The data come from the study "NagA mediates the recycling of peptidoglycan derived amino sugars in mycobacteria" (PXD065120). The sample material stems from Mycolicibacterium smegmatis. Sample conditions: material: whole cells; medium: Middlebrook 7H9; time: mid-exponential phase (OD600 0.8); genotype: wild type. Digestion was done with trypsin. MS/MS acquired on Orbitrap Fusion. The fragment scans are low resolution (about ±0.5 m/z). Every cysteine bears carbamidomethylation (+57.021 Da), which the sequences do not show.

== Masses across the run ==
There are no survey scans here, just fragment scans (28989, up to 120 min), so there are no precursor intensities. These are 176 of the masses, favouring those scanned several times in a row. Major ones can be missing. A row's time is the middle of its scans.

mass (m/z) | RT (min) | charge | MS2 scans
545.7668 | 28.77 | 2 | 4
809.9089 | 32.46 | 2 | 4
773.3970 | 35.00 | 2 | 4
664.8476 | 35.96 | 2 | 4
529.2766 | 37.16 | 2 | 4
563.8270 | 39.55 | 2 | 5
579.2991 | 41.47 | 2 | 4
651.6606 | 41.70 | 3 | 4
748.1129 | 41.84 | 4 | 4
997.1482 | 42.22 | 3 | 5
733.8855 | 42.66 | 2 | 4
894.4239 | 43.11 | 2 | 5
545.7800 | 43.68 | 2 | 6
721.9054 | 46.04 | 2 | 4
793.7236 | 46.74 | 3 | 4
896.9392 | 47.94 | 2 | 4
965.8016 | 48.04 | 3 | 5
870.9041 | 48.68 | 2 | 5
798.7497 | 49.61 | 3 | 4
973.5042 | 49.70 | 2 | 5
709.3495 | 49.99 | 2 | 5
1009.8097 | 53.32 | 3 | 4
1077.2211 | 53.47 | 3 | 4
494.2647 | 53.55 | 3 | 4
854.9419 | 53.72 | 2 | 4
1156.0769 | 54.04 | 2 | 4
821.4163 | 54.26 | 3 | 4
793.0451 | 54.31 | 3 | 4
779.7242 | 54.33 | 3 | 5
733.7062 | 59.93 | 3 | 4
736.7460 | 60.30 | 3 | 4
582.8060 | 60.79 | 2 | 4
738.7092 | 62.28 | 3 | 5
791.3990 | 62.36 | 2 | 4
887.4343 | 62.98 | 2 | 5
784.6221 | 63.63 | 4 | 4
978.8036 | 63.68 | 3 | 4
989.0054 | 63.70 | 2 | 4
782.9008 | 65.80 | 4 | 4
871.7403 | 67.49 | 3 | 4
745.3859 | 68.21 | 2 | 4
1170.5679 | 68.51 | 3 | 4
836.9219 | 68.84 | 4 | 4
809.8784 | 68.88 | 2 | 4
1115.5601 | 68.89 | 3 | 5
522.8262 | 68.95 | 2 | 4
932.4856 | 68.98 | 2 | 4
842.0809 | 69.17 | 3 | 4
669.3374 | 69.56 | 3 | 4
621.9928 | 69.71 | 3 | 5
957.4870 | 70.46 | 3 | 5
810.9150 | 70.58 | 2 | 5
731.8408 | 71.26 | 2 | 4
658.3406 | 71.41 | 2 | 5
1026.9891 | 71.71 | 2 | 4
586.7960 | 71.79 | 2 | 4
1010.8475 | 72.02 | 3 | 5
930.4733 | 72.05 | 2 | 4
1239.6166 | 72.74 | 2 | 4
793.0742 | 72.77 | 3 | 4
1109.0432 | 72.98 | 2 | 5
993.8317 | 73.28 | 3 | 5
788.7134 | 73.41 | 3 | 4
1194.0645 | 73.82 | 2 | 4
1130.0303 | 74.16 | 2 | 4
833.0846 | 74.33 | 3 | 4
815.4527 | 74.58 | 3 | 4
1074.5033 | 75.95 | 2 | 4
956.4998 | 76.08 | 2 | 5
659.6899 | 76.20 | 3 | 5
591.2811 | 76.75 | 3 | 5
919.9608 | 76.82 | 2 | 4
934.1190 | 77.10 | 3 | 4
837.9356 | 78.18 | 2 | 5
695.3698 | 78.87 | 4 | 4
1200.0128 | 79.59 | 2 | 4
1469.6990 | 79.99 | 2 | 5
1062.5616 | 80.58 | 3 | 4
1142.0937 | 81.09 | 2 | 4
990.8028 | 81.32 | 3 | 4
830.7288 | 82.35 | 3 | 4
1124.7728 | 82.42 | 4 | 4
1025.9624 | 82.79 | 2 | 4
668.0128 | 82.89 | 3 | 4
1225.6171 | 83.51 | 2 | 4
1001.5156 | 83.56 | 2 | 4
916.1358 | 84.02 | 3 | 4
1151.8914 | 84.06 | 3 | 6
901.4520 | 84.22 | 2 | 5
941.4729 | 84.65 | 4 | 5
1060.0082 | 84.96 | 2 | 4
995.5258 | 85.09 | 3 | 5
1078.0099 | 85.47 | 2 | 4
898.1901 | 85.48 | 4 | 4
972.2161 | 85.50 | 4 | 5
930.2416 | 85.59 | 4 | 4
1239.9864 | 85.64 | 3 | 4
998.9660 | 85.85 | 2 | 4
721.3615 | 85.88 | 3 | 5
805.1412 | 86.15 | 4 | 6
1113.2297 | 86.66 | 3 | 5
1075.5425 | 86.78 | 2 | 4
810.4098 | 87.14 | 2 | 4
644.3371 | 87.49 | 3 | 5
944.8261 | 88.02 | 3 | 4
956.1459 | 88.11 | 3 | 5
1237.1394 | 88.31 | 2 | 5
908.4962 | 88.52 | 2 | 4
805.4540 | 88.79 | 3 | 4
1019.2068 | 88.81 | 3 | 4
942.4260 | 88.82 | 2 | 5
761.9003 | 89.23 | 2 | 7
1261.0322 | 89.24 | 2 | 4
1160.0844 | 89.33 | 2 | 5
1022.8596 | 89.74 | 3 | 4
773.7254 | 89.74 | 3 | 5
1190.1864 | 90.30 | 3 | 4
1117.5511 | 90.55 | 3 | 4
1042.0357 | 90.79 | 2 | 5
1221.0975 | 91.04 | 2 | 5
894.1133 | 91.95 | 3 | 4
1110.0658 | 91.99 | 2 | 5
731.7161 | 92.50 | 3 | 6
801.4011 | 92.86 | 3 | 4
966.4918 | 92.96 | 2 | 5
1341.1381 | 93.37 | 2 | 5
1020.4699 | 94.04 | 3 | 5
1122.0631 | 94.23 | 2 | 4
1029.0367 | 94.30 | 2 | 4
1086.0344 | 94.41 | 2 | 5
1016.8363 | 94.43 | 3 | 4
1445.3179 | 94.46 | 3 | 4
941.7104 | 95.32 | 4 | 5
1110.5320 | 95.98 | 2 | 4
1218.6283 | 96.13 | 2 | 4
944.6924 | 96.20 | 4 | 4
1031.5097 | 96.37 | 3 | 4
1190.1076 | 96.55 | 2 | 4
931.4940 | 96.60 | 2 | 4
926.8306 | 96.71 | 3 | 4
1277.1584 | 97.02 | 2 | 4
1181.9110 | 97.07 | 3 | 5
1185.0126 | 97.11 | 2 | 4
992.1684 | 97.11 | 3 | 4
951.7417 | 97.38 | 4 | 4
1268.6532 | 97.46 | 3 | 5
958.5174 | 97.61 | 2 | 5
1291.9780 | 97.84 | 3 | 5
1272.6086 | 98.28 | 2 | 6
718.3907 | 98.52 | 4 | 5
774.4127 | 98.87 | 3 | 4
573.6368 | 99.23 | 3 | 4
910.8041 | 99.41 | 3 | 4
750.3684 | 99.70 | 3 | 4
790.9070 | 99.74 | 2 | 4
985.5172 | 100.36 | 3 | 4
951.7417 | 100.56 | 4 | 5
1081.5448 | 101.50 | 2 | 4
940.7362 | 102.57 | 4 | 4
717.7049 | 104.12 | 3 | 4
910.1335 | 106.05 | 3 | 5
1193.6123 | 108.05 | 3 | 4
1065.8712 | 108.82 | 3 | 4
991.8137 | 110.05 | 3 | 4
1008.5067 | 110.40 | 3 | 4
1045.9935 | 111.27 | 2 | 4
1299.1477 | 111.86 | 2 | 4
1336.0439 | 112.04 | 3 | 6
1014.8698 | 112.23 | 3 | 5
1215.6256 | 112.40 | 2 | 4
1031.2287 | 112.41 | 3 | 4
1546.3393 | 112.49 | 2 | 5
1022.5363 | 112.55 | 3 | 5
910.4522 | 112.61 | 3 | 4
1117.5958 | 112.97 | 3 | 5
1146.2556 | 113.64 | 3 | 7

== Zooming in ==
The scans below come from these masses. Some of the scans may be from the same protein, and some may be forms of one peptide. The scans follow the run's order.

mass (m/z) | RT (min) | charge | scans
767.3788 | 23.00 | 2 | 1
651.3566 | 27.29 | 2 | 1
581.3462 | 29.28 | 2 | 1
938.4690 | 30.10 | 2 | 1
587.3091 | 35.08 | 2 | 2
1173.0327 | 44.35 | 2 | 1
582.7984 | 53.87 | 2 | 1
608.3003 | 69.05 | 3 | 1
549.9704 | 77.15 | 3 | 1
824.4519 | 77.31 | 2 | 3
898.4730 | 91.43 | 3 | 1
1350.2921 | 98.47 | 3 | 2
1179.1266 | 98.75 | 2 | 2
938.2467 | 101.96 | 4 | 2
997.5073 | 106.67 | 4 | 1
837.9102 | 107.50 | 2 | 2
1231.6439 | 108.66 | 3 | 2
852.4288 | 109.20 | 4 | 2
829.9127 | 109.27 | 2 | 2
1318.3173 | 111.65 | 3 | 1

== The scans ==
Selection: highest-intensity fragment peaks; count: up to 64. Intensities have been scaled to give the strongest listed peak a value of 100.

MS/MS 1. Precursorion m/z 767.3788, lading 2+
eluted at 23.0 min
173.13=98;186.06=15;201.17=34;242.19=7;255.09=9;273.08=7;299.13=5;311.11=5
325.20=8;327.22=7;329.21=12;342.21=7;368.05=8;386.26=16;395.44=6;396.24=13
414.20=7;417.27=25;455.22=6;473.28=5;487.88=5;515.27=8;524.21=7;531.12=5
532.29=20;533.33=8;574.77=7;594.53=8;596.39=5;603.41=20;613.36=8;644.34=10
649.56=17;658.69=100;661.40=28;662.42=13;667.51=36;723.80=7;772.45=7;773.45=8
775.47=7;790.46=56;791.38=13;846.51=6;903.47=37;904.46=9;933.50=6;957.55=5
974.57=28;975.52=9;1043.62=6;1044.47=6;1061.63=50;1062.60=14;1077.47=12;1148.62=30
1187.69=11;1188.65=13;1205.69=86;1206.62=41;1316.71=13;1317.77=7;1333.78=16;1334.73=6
Fragment assignments:
y3 +RNK	417.27
y5 +ED	661.40
y6 +E	790.46
y7 +I	903.47
y8 +A	974.57
y8++	487.88
y9 +S	1061.63
y10 +S	1148.62
y10++	574.77
y11 +G	1205.69
y12 +Q	1333.78
y12++	667.51
b2 +SL	201.17
b3 +Q	329.21
b4 +G	386.26
b5 +S	473.28
y4-NH3	515.27
y5-NH3	644.34
y6-H2O	772.45
y6-NH3	773.45
y8-NH3	957.55
y9-H2O	1043.62
y9-NH3	1044.47
y11-H2O	1187.69
y11-NH3	1188.65
y11-H2O++	594.53
y12-NH3	1316.71
b3-H2O	311.11
b5-H2O	455.22
b7-H2O	613.36
a2	173.13
y4 or a6	532.29
y11++ or a7	603.41
y5 M+1	662.42
y6 M+1	791.38
y7 M+1	904.46
y8 M+1	975.52
y9 M+1	1062.60
y11 M+1	1206.62
y12-NH3 M+1	1317.77
y12 M+1	1334.73
Peptide: SLQGSSAIEEDRNK, probability 99%
Protein: Methylmalonyl-CoA mutase small subunit (mutA, A0QX35)

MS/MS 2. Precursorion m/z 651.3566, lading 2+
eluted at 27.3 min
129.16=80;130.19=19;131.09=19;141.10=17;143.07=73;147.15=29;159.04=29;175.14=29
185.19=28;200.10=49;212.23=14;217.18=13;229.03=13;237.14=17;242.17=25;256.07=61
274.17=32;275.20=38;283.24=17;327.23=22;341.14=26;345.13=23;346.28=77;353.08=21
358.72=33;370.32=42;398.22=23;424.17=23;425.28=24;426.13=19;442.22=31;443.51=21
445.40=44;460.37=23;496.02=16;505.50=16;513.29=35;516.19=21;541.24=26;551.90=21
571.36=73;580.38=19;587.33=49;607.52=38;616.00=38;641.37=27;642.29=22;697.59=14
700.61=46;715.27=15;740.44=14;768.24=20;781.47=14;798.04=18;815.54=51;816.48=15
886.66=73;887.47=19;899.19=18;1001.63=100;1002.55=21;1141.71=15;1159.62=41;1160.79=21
Fragment assignments:
y1 +K	147.15
y2 +K	275.20
y3 +A	346.28
y4 +V	445.40
y6 +AA	587.33
y7 +L	700.61
y8 +D	815.54
y9 +A	886.66
y10 +D	1001.63
y11++ +T	551.90
y12 +G	1159.62
y12++	580.38
y13++ +A	616.00
b2 +AA	143.07
b3 +G	200.10
b8	715.27
y1-H2O	129.16
b4-H2O	283.24
b5-H2O	398.22
y8 M+1	816.48
y9 M+1	887.47
y10 M+1	1002.55
y12 M+1	1160.79
Peptide: AAGTDADLAAVAKK, probability 99%
Protein: Methylmalonyl-CoA mutase small subunit (mutA, A0QX35)

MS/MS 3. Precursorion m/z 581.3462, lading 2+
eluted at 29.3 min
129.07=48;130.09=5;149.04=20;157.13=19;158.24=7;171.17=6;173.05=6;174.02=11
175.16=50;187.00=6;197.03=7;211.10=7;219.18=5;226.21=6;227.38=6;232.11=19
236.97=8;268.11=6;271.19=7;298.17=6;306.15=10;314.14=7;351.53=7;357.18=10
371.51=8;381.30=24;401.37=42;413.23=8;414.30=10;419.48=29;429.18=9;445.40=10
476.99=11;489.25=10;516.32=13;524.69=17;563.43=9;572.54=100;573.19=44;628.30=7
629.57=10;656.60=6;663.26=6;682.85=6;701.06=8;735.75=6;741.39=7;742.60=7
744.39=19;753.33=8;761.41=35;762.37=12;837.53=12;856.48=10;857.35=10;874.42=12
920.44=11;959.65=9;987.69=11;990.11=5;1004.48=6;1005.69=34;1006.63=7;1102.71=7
Fragment assignments:
y1 +R	175.16
y3 +LL	401.37
y4 +D	516.32
y5 +I	629.57
y7 +HA	837.53
y7++	419.48
y9 +PA	1005.69
b7	761.41
b7++	381.30
b8 +L	874.42
b9 +L	987.69
y1-H2O	157.13
y2-NH3	271.19
b4-NH3	445.40
b7-NH3	744.39
b8-H2O	856.48
a1	129.07
a2	226.21
a9	959.65
parent-H2O++	572.54
parent-NH3++	573.19
b7 M+1	762.37
y9 M+1	1006.63
Peptide: RPAHAIDLLR, probability 99%
Protein: ATPase (MSMEG_3596, A0QYB1)

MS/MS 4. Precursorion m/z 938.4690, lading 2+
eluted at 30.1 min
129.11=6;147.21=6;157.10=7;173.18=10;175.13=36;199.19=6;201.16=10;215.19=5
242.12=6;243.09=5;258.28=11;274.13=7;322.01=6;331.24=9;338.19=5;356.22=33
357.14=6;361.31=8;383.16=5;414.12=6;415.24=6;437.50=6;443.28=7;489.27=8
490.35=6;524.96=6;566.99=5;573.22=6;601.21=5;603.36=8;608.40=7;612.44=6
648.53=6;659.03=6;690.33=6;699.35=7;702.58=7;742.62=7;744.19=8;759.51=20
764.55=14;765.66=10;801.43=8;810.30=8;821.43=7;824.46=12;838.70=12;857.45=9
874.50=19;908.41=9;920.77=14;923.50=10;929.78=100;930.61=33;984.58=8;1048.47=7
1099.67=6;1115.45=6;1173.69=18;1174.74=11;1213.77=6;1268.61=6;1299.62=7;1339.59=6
Relative to scan 1, this peptide measures about 342.18 Da heavier. The peaks in common include that scan's b2. Moved by the same mass, divided by the ion's charge: scan 1's y3 to 759.51 (y5 here), y8++ to 659.03 (y10++ here), y12++ to 838.70 (y14++ here).
Fragment assignments:
y1 +R	175.13
y2 +W	361.31
y3 +K	489.27
y5 +RN	759.51
y6 +D	874.50
y8++ +EE	566.99
y10++ +AI	659.03
y11++ +S	702.58
y14++ +QGS	838.70
b2 +SL	201.16
y1-H2O	157.10
y6-NH3	857.45
y8-NH3	1115.45
y10-NH3	1299.62
b10-H2O	984.58
a2	173.18
parent-H2O++	929.78
Peptide: SLQGSSAIEEDRNKWR, probability 99%
Protein: Methylmalonyl-CoA mutase small subunit (mutA, A0QX35)

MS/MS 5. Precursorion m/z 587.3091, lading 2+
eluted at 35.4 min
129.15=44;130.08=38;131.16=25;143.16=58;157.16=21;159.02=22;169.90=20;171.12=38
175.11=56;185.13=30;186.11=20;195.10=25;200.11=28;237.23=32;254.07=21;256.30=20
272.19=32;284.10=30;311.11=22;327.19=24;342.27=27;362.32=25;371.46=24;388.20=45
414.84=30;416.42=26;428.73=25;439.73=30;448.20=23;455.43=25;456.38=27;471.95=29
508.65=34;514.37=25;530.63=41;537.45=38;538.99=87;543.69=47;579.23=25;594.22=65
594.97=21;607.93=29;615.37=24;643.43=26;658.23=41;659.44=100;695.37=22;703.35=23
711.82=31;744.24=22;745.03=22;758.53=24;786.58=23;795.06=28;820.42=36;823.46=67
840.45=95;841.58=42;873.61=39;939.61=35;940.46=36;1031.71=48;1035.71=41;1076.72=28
Compared with scan 2, the neutral mass is about 128.10 Da lighter. The peaks in common include that scan's b2 and b3. Moved by the same mass: that scan's y9 to 758.53 (y8 here), y10 to 873.61 (y9 here), y12 to 1031.71 (y11 here).
Fragment assignments:
y4	388.20
y8	758.53
y9 +D	873.61
y11 +GT	1031.71
b2 +AA	143.16
b3 +G	200.11
b5 +TD	416.42
b9	786.58
y1-H2O	129.15
parent-NH3++	579.23
Peptide: AAGTDADLAAVAK, probability 90%
Protein: Methylmalonyl-CoA mutase small subunit (mutA, A0QX35)

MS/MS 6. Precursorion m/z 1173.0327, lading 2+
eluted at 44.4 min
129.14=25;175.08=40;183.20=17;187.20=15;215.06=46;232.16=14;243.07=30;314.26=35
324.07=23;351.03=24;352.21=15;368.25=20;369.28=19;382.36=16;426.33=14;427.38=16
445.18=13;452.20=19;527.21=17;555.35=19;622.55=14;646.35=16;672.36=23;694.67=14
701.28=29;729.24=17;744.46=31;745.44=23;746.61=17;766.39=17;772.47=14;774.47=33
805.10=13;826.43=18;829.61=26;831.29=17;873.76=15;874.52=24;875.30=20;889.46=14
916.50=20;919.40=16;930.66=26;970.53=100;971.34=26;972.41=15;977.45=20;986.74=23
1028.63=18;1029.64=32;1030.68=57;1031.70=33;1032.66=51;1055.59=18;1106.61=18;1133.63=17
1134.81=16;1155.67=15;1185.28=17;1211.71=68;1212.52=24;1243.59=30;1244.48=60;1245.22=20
Fragment assignments:
y1 +R	175.08
y6	646.35
y7 +Q	774.47
y8 +D	889.46
y11 +PPQ	1211.71
y18++	970.53
b3 +GGQ	243.07
b7	729.24
b10 +QGG	971.34
a3	215.06
a7	701.28
b10 M+1	972.41
y11 M+1	1212.52
Peptide: GGQYPPEQGGYPPQDQGGYPPR, probability 99%
Protein: FHA domain protein (MSMEG_0035, A0QNG7)

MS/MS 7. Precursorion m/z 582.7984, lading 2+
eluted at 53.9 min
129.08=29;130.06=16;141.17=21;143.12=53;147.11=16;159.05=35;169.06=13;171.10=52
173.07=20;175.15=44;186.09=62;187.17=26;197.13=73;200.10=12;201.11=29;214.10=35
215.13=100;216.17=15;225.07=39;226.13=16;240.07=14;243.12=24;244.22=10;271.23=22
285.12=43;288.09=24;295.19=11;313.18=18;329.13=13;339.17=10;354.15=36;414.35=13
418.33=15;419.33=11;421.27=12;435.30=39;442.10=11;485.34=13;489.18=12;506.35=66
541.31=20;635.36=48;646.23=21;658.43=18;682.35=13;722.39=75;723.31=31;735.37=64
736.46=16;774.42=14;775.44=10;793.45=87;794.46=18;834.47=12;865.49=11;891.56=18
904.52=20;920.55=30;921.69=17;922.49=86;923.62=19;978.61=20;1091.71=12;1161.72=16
Fragment assignments:
y1 +R	175.15
y2 +I	288.09
y3 +F	435.30
y4 +A	506.35
y5 +E	635.36
y6 +S	722.39
y7 +A	793.45
y8 +E	922.49
b2 +EL	243.12
y2-NH3	271.23
y3-NH3	418.33
y8-H2O	904.52
b2-H2O	225.07
b3-H2O	354.15
a2	215.13
y6 M+1	723.31
y7 M+1	794.46
y8 M+1	923.62
Peptide: ELEASEAFIR, probability 99%
Protein: Pyruvate synthase (MSMEG_4646, A0R171)

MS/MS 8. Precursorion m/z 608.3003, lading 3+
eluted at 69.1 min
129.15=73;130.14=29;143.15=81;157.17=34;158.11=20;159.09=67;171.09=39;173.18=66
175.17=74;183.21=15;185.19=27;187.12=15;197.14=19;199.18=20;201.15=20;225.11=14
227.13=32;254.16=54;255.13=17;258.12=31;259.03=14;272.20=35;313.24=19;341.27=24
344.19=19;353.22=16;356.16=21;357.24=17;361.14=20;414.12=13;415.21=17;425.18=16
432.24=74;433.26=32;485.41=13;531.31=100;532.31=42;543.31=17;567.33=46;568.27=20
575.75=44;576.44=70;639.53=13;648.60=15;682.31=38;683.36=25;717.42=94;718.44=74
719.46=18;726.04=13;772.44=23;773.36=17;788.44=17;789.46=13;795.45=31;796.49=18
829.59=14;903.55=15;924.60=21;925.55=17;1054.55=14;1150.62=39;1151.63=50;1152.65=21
Fragment assignments:
y1 +R	175.17
b2 +LS	201.15
b3 +G	258.12
b14++	639.53
b16++ +VG	717.42
y1-H2O	157.17
y8-NH3	788.44
b10-H2O++	415.21
a2	173.18
a5	344.19
Peptide: LSGGGTGFVAGNVCVGSGAR, probability 90%

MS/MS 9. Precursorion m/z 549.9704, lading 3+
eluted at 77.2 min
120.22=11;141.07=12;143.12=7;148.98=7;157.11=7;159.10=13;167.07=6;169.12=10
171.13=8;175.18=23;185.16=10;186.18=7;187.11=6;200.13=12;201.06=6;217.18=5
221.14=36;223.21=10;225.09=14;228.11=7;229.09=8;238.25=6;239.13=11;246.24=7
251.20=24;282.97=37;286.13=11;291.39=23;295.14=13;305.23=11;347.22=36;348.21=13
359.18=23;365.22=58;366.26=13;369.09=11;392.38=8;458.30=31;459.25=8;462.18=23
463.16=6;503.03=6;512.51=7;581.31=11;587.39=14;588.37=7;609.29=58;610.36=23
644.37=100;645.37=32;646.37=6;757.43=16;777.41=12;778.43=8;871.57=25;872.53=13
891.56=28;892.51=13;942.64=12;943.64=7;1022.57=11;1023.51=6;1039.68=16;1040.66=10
Fragment assignments:
y1 +R	175.18
y2 +A	246.24
y3 +L	359.18
y4 +V	458.30
y5 +E	587.39
y6 +G	644.37
y7 +L	757.43
y8 +N	871.57
y9 +A	942.64
y10 +P	1039.68
b2 +HL	251.20
b3 +N	365.22
b4 +P	462.18
b5 +F	609.29
b5++	305.23
b7 +PA	777.41
b8 +N	891.56
b9++ +L	503.03
y1-H2O	157.11
y2-H2O	228.11
y10-NH3	1022.57
b3-H2O	347.22
a2	223.21
a5	581.31
F immonium	120.22
b3 M+1	366.26
y4 M+1	459.25
b4 M+1	463.16
y5 M+1	588.37
b5 M+1	610.36
b7 M+1	778.43
y8 M+1	872.53
b8 M+1	892.51
y9 M+1	943.64
y10-NH3 M+1	1023.51
y10 M+1	1040.66
Peptide: HLNPFPANLGEVLAR, probability 99%
Protein: Pyruvate synthase (MSMEG_4646, A0R171)

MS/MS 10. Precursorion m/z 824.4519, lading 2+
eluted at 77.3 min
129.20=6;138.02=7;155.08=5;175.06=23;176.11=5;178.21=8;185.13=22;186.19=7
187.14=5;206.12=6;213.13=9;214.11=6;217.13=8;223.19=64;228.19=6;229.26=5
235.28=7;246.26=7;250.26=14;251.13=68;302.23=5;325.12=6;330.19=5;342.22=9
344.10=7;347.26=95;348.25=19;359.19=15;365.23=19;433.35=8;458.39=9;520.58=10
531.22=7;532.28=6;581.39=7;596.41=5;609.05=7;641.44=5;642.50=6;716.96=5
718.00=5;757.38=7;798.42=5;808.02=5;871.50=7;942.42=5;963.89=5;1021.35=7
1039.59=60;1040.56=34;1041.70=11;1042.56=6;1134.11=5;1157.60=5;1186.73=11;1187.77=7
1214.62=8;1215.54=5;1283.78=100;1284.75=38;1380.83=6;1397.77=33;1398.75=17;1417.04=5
Same neutral mass as scan 9, at another charge and at about the same time. The peaks in common include that scan's y1, y2, y3, y4, y7, y8, y9 and y10.
Fragment assignments:
y1 +R	175.06
y2 +A	246.26
y3 +L	359.19
y4 +V	458.39
y7 +LGE	757.38
y8 +N	871.50
y9 +A	942.42
y10 +P	1039.59
y10++	520.58
y11 +F	1186.73
y12 +P	1283.78
y12++	642.50
y13 +N	1397.77
b2 +HL	251.13
b3 +N	365.23
y2-H2O	228.19
y3-NH3	342.22
y13-NH3	1380.83
b3-H2O	347.26
a2	223.19
a5	581.39
y10 M+1	1040.56
y11 M+1	1187.77
y12 M+1	1284.75
y13 M+1	1398.75
Peptide: HLNPFPANLGEVLAR, probability 99%
Protein: Pyruvate synthase (MSMEG_4646, A0R171)

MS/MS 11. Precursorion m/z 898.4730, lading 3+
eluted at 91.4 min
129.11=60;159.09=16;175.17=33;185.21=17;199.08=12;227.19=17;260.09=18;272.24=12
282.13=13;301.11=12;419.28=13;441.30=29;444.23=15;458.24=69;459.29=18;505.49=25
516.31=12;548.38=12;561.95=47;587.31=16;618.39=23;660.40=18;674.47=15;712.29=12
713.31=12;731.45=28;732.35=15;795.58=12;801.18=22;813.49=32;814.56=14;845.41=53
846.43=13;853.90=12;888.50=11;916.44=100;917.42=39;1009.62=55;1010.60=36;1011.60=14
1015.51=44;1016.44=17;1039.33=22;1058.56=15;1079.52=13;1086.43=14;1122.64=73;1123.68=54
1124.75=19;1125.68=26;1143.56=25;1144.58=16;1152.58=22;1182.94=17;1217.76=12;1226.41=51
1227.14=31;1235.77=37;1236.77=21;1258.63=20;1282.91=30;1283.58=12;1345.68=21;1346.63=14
Fragment assignments:
y1 +R	175.17
y3 +PW	458.24
y4 +E	587.31
y5 +S	674.47
y6 +G	731.45
y7 +N	845.41
y8 +A	916.44
y9 +V	1015.51
y10 +A	1086.43
y11 +G	1143.56
y12 +D	1258.63
y13 +S	1345.68
b2 +IA	185.21
b6	712.29
b7 +T	813.49
b9 +PV	1009.62
b9++	505.49
b10 +I	1122.64
b10++	561.95
b11 +I	1235.77
b11++	618.39
b11-H2O	1217.76
b15-H2O++ or b7-H2O	795.58
W immonium	159.09
y3 M+1	459.29
y6 M+1	732.35
b7 M+1	814.56
y7 M+1	846.43
y8 M+1	917.42
y9 M+1	1016.44
b10 M+1	1123.68
y11 M+1	1144.58
b11 M+1	1236.77
y13 M+1	1346.63
Peptide: IAINYHTPVIILSDGAVANGSEPWR, probability 99%
Protein: Pyruvate synthase (MSMEG_4646, A0R171)

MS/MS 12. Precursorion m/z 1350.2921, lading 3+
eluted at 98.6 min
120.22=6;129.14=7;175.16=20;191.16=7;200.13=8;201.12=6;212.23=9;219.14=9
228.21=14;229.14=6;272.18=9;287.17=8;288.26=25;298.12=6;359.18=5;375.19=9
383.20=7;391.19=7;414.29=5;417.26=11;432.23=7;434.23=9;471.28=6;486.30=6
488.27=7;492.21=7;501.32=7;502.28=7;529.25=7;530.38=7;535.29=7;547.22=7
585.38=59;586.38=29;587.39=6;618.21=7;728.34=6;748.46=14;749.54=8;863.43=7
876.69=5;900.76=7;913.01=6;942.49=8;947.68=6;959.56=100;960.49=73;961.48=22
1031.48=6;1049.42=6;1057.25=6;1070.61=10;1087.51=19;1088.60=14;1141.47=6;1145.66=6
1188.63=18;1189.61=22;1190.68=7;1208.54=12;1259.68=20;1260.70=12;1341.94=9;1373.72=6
Fragment assignments:
y1 +R	175.16
y2 +I	288.26
y3 +E	417.26
y4 +A	488.27
y5 +P	585.38
y6 +Y	748.46
y8 +PN	959.56
y9 +Q	1087.51
y10 +T	1188.63
y11 +A	1259.68
y22++	1189.61
b2 +FA	219.14
b4 +GD	391.19
b6 +SG	535.29
y4-NH3	471.28
y8-NH3	942.49
y9-NH3	1070.61
a2	191.16
y5 M+1	586.38
y6 M+1	749.54
y8 M+1	960.49
y9 M+1	1088.60
y11 M+1	1260.70
Peptide: FAGDSGDGM(+15.99)QLTGDRFTSEAALFGNDLATQPNYPAEIR, probability 90%
Protein: Pyruvate synthase (MSMEG_4646, A0R171)

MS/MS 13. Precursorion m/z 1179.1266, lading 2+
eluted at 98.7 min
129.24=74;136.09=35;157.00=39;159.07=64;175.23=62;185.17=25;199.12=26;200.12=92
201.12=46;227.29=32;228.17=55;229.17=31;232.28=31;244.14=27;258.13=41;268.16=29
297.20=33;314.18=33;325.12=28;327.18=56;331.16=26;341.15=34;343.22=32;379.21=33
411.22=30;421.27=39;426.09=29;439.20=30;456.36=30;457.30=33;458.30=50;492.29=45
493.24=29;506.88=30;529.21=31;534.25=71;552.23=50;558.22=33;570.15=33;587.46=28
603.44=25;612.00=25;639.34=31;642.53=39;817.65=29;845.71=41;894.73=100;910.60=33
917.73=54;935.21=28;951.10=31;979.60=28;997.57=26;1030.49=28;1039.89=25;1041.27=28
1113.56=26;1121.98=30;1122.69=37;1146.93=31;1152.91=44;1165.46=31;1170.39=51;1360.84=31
Fragment assignments:
y1 +R	175.23
y2 +G	232.28
y3 +F	379.21
y4 +L	492.29
y8	917.73
y12	1360.84
y16++	894.73
y17++ +L	951.10
y19++ +TG	1030.49
b6	457.30
b7 +L	570.15
b11	997.57
b6-H2O	439.20
b7-H2O	552.23
b11-H2O or y18++	979.60
parent-H2O++	1170.39
Peptide: GGPSTGLPTKTEQADLLQALFGR, probability 99%
Protein: Pyruvate synthase (MSMEG_4646, A0R171)

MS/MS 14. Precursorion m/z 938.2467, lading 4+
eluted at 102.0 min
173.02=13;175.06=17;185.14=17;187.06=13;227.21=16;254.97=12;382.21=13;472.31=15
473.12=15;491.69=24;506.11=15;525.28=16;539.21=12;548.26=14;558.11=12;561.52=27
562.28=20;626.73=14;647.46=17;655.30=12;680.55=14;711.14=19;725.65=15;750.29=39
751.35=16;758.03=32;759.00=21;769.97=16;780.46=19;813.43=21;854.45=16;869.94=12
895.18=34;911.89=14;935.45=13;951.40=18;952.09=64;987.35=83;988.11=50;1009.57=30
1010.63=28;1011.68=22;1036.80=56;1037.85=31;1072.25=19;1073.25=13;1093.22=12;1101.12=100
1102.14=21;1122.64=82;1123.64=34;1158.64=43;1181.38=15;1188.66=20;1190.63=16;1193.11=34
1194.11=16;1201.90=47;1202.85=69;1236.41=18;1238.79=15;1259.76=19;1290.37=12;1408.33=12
Against scan 11, this peptide measures about 1056.56 Da heavier. Recurring here: scan 11's b2, b7, b9, b10 and y1.
Fragment assignments:
y1 +R	175.06
y6	750.29
y12++	758.03
y17++	987.35
y18++ +V	1036.80
y19++ +A	1072.25
y22++ +SDG	1201.90
b2 +IA	185.14
b7	813.43
b9 +PV	1009.57
b10 +I	1122.64
y6 M+1	751.35
b10 M+1	1123.64
Peptide: IAINYHTPVIILSDGAVANGSEPWRIPDITTYPR, probability 90%
Protein: Pyruvate synthase (MSMEG_4646, A0R171)

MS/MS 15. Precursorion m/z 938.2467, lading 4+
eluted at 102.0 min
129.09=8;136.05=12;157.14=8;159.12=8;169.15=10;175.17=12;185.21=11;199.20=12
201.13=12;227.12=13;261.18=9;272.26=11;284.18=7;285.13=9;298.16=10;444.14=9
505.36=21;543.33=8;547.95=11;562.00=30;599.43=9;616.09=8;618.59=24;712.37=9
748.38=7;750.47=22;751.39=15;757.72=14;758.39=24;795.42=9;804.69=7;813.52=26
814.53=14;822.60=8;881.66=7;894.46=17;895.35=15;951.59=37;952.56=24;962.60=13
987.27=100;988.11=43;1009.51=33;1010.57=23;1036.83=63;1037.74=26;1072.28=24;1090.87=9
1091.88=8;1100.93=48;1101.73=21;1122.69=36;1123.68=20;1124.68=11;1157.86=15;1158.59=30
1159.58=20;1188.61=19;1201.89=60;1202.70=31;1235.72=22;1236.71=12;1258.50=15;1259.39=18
Same precursor as scan 14 and at about the same time. Recurring here: scan 14's b9, b10, y1, y6, y17++, y18++, y19++ and y22++.
Fragment assignments:
y1 +R	175.17
y2 +P	272.26
y6	750.47
y8 +PD	962.60
y13++	822.60
y15++ +GS	894.46
y16++ +N	951.59
y17++ +A	987.27
y18++ +V	1036.83
y19++ +A	1072.28
y20++ +G	1100.93
y22++ +SD	1201.89
y23++ +L	1258.50
b2 +IA	185.21
b3 +I	298.16
b6 +NYH	712.37
b7 +T	813.52
b9 +PV	1009.51
b9++	505.36
b10 +I	1122.69
b10++	562.00
b11 +I	1235.72
b11++	618.59
b15++	804.69
b7-H2O	795.42
Y immonium	136.05
W immonium	159.12
b7 M+1	814.53
b10 M+1	1123.68
b11 M+1	1236.71
Peptide: IAINYHTPVIILSDGAVANGSEPWRIPDITTYPR, probability 99%
Protein: Pyruvate synthase (MSMEG_4646, A0R171)

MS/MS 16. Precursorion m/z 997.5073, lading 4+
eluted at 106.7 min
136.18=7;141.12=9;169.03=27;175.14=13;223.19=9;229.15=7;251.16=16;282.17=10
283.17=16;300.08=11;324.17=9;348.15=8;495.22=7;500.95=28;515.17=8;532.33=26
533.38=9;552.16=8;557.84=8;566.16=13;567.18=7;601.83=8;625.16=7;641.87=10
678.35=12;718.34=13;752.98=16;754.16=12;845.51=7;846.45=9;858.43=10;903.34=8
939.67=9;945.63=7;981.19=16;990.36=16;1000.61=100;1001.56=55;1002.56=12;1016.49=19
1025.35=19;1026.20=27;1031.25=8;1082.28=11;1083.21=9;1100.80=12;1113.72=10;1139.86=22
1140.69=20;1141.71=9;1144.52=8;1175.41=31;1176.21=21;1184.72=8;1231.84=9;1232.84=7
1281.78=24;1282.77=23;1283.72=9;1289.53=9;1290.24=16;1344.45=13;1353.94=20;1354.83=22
Fragment assignments:
y1 +R	175.14
y4 +PFI	532.33
y5 +W	718.34
y6 +Q	846.45
y7 +G	903.34
y8 +P	1000.61
y8++	500.95
y9 +L	1113.72
y10 +A	1184.72
y11 +P	1281.78
b2 +HL	251.16
b7	845.51
b9 +EG	1031.25
b11++ +FA	625.16
b13++ +VR	752.98
b16++ +PLY	939.67
b17++ +T	990.36
b19++ +AL	1082.28
b20++ +D	1139.86
b21++ +A	1175.41
b22++ +L	1231.84
b23++ +D	1289.53
b24++ +E	1353.94
b3-H2O	348.15
b17-H2O++	981.19
b18-H2O++	1016.49
a2	223.19
Y immonium	136.18
y4 M+1	533.38
y8 M+1	1001.56
y11 M+1	1282.77
Peptide: HLDSQTYEGFAVRPLYTALDALDEPALPGQWPFIR, probability 99%
Protein: Methylmalonyl-CoA mutase small subunit (mutA, A0QX35)

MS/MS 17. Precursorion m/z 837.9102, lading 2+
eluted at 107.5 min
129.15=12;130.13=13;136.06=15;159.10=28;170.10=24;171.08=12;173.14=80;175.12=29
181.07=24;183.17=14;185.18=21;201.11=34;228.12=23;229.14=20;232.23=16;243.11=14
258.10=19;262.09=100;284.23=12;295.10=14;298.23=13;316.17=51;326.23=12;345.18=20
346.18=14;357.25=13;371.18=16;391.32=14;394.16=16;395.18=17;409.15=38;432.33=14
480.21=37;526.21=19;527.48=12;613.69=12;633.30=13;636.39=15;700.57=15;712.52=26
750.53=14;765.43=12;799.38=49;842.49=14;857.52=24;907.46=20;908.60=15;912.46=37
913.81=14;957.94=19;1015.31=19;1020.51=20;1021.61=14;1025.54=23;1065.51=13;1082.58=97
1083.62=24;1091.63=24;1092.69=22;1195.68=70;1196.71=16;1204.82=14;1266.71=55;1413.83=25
Fragment assignments:
y1 +R	175.12
y2 +G	232.23
y3 +Y	395.18
y4 +M	526.21
y6 +SW	799.38
y7 +L	912.46
y8 +L	1025.54
y9 +G	1082.58
y10 +L	1195.68
y11 +A	1266.71
y12 +F	1413.83
b2 +NM(+15.99)	262.09
b3 +F	409.15
b4 +A	480.21
y9-NH3	1065.51
b6-NH3	633.30
Y immonium	136.06
W immonium	159.10
y9 M+1	1083.62
y10 M+1	1196.71
Peptide: NM(+15.99)FALGLLSWMYGR, probability 99%
Protein: Pyruvate synthase (MSMEG_4646, A0R171)

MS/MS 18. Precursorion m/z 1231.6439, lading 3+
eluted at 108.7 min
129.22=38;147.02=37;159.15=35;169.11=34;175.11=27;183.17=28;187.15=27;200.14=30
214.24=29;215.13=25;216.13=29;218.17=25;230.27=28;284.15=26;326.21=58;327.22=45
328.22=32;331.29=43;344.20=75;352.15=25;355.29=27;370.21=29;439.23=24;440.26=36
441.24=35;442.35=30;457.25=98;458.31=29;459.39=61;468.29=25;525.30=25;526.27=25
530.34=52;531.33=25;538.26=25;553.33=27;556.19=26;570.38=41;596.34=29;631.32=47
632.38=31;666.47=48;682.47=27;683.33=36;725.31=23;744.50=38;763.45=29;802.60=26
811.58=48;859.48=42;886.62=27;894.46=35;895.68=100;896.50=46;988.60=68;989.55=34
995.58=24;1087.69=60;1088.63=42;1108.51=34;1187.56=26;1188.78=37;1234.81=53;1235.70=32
Fragment assignments:
y1 +K	147.02
y2 +A	218.17
y3 +L	331.29
y4 +Q	459.39
y4++	230.27
y5 +A	530.34
y6 +T	631.32
y7 +L	744.50
y8 +D	859.48
y9 +E	988.60
y10 +V	1087.69
y11 +F	1234.81
y15++	811.58
y17++ +PA	895.68
b2 +NT	216.13
b3 +Q	344.20
b4 +L	457.25
b5 +L	570.38
b6 +L	683.33
y1-H2O	129.22
y2-H2O	200.14
b3-H2O	326.21
b4-H2O	439.23
b4-NH3	440.26
b5-NH3	553.33
W immonium	159.15
b4 M+1	458.31
y5 M+1	531.33
y9 M+1	989.55
y10 M+1	1088.63
y11 M+1	1235.70
Peptide: NTQLLLLEESHIGQVLDPAGGSWFVEDLTAQLAK, probability 99%
Protein: Methylmalonyl-CoA mutase small subunit (mutA, A0QX35)

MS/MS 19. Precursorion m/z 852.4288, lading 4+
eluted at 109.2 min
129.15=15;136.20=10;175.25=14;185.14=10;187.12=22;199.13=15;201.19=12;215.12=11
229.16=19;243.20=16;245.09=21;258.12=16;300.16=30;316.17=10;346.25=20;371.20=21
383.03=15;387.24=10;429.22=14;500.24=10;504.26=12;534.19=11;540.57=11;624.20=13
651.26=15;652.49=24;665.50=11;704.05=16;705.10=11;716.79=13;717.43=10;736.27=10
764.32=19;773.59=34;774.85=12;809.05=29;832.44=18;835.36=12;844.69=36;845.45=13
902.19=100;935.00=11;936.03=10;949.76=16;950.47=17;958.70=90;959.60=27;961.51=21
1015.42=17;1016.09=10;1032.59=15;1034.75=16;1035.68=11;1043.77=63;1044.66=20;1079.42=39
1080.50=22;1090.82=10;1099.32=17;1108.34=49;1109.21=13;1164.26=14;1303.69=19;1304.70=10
Fragment assignments:
y3 +KAK	346.25
y7	832.44
y8 +E	961.51
y9 +A	1032.59
y12 +GTL	1303.69
y14++ +LE	773.59
y15++ +A	809.05
y16++ +A	844.69
y17++ +D	902.19
y18++ +I	958.70
y20++ +GI	1043.77
y21++ +E	1108.34
b2 +VE	229.16
b5 +GM(+15.99)A	504.26
b6 +F	651.26
b7 +L	764.32
b8 +A	835.36
b9 +D	950.47
b10 +E	1079.42
y1-H2O	129.15
y20-H2O++	1034.75
a3	258.12
a2 or y2-NH3	201.19
y19++ or y9-NH3	1015.42
b10 M+1	1080.50
y12 M+1	1304.70
Peptide: VEGM(+15.99)AFLADEIEGIIDAALEGTLAEKENDKAK, probability 99%
Protein: Pyruvate synthase (MSMEG_4646, A0R171)

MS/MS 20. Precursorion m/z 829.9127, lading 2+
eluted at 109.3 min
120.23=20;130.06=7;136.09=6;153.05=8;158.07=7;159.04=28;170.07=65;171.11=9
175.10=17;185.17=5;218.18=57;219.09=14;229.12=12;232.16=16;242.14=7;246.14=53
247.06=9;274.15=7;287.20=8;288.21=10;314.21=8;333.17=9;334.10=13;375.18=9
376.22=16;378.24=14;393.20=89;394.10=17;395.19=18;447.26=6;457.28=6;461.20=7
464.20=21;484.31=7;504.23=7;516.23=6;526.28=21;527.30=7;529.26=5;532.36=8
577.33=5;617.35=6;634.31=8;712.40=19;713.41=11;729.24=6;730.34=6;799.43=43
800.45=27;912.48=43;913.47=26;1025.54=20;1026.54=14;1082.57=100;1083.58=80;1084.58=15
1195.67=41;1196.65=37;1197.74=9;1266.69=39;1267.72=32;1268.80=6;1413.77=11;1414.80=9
Against scan 17, the neutral mass is about 16.00 Da lighter. Shared peaks include scan 17's y4, y6, y7, y8, y9, y10, y11 and y12. Moved by the same mass: scan 17's b2 to 246.14, b3 to 393.20, b4 to 464.20.
Fragment assignments:
y1 +R	175.10
y2 +G	232.16
y3 +Y	395.19
y4 +M	526.28
y5 +W	712.40
y6 +S	799.43
y7 +L	912.48
y8 +L	1025.54
y9 +G	1082.57
y10 +L	1195.67
y11 +A	1266.69
y12 +F	1413.77
b2 +NM	246.14
b3 +F	393.20
b4 +A	464.20
b5 +L	577.33
b6 +G	634.31
y1-NH3	158.07
y3-NH3	378.24
b2-NH3	229.12
b3-H2O	375.18
b3-NH3	376.22
b4-NH3	447.26
b6-NH3	617.35
b7-NH3	730.34
a2	218.18
F immonium	120.23
Y immonium	136.09
W immonium	159.04
b3 M+1	394.10
y4 M+1	527.30
y5 M+1	713.41
y6 M+1	800.45
y7 M+1	913.47
y8 M+1	1026.54
y9 M+1	1083.58
y10 M+1	1196.65
y11 M+1	1267.72
y12 M+1	1414.80
Peptide: NMFALGLLSWMYGR, probability 99%
Protein: Pyruvate synthase (MSMEG_4646, A0R171)

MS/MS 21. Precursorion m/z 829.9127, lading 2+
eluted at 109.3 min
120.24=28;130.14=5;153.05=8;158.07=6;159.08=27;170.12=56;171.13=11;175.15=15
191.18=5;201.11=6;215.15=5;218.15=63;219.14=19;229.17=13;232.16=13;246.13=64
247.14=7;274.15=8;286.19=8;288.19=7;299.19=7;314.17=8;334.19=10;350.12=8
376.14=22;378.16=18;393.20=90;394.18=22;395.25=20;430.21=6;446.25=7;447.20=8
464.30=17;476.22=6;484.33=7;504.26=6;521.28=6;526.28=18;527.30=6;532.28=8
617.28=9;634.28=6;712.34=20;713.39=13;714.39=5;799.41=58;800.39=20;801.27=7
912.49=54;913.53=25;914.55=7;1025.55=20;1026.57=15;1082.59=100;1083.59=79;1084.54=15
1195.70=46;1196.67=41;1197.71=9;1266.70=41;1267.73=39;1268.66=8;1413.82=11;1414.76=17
The same precursor as scan 20 and at about the same time. Recurring here: that scan's y5, y6, y7, y8, y9, y10, y11 and y12.
Fragment assignments:
y1 +R	175.15
y2 +G	232.16
y3 +Y	395.25
y4 +M	526.28
y5 +W	712.34
y6 +S	799.41
y7 +L	912.49
y8 +L	1025.55
y9 +G	1082.59
y10 +L	1195.70
y11 +A	1266.70
y12 +F	1413.82
b2 +NM	246.13
b3 +F	393.20
b4 +A	464.30
b6 +LG	634.28
y1-NH3	158.07
y2-NH3	215.15
y3-NH3	378.16
y8-H2O++	504.26
b2-NH3	229.17
b3-NH3	376.14
b4-H2O	446.25
b4-NH3	447.20
b6-NH3	617.28
a2	218.15
F immonium	120.24
W immonium	159.08
b3 M+1	394.18
y4 M+1	527.30
y6 M+1	800.39
y7 M+1	913.53
y8 M+1	1026.57
y9 M+1	1083.59
y10 M+1	1196.67
y11 M+1	1267.73
Peptide: NMFALGLLSWMYGR, probability 99%
Protein: Pyruvate synthase (MSMEG_4646, A0R171)

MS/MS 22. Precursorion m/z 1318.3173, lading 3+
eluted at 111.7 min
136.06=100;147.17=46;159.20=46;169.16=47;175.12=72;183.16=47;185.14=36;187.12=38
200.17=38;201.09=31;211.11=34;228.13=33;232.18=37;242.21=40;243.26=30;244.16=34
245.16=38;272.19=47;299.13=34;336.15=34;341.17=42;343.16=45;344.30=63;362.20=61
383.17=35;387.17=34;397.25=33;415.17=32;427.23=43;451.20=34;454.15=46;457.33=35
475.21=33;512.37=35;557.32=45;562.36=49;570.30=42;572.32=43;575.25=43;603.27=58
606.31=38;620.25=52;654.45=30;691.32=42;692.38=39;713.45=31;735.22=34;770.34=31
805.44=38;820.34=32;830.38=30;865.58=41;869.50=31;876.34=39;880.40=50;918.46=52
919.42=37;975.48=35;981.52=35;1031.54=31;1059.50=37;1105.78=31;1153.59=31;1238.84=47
Fragment assignments:
y1 +K	147.17
y4 +GAS	362.20
y5 +I	475.21
y6 +S	562.36
y7 +E	691.32
y10 +GAV	918.46
y11 +L	1031.54
b6	620.25
b8 +PL	830.38
b19++	1059.50
Y immonium	136.06
y10 M+1	919.42
Peptide: VGYDANPLETDELSDYVVHSVAMTTLTLGAVESIGASK, probability 90%
Protein: Pyruvate synthase (MSMEG_4646, A0R171)

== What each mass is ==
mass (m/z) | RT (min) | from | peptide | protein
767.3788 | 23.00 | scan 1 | SLQGSSAIEEDRNK | mutA
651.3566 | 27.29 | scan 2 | AAGTDADLAAVAKK | mutA
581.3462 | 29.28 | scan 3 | RPAHAIDLLR | ATPase (A0QYB1)
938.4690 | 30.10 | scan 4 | SLQGSSAIEEDRNKWR | mutA
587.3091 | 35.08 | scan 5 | AAGTDADLAAVAK | mutA
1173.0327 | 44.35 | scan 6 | GGQYPPEQGGYPPQDQGGYPPR | FHA domain protein (A0QNG7)
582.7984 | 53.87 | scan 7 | ELEASEAFIR | Pyruvate synthase (A0R171)
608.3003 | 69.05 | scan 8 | LSGGGTGFVAGNVCVGSGAR | -
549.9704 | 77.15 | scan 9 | HLNPFPANLGEVLAR | Pyruvate synthase (A0R171)
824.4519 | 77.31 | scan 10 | HLNPFPANLGEVLAR | Pyruvate synthase (A0R171)
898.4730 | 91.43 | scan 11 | IAINYHTPVIILSDGAVANGSEPWR | Pyruvate synthase (A0R171)
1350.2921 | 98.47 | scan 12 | FAGDSGDGM(+15.99)QLTGDRFTSEAALFGNDLATQPNYPAEIR | Pyruvate synthase (A0R171)
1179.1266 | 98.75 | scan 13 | GGPSTGLPTKTEQADLLQALFGR | Pyruvate synthase (A0R171)
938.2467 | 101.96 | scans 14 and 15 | IAINYHTPVIILSDGAVANGSEPWRIPDITTYPR | Pyruvate synthase (A0R171)
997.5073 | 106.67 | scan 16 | HLDSQTYEGFAVRPLYTALDALDEPALPGQWPFIR | mutA
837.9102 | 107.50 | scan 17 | NM(+15.99)FALGLLSWMYGR | Pyruvate synthase (A0R171)
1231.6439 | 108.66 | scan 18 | NTQLLLLEESHIGQVLDPAGGSWFVEDLTAQLAK | mutA
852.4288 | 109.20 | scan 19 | VEGM(+15.99)AFLADEIEGIIDAALEGTLAEKENDKAK | Pyruvate synthase (A0R171)
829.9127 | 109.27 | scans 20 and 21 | NMFALGLLSWMYGR | Pyruvate synthase (A0R171)
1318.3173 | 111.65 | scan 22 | VGYDANPLETDELSDYVVHSVAMTTLTLGAVESIGASK | Pyruvate synthase (A0R171)

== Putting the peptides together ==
- Scans 1, 2, 4, 5, 16 and 18: 6 peptides of Methylmalonyl-CoA mutase small subunit (mutA, A0QX35). These scans cover residues 2-17, 42-76, 201-214 and 375-408 of its 623 residues.
- Scans 7, 9, 10, 11, 12, 13, 14, 15, 17, 19, 20, 21 and 22: 9 peptides of Pyruvate synthase (MSMEG_4646, A0R171). These scans cover residues 23-60, 127-164, 172-195, 349-371, 398-431, 551-565 and 597-628 of its 651 residues.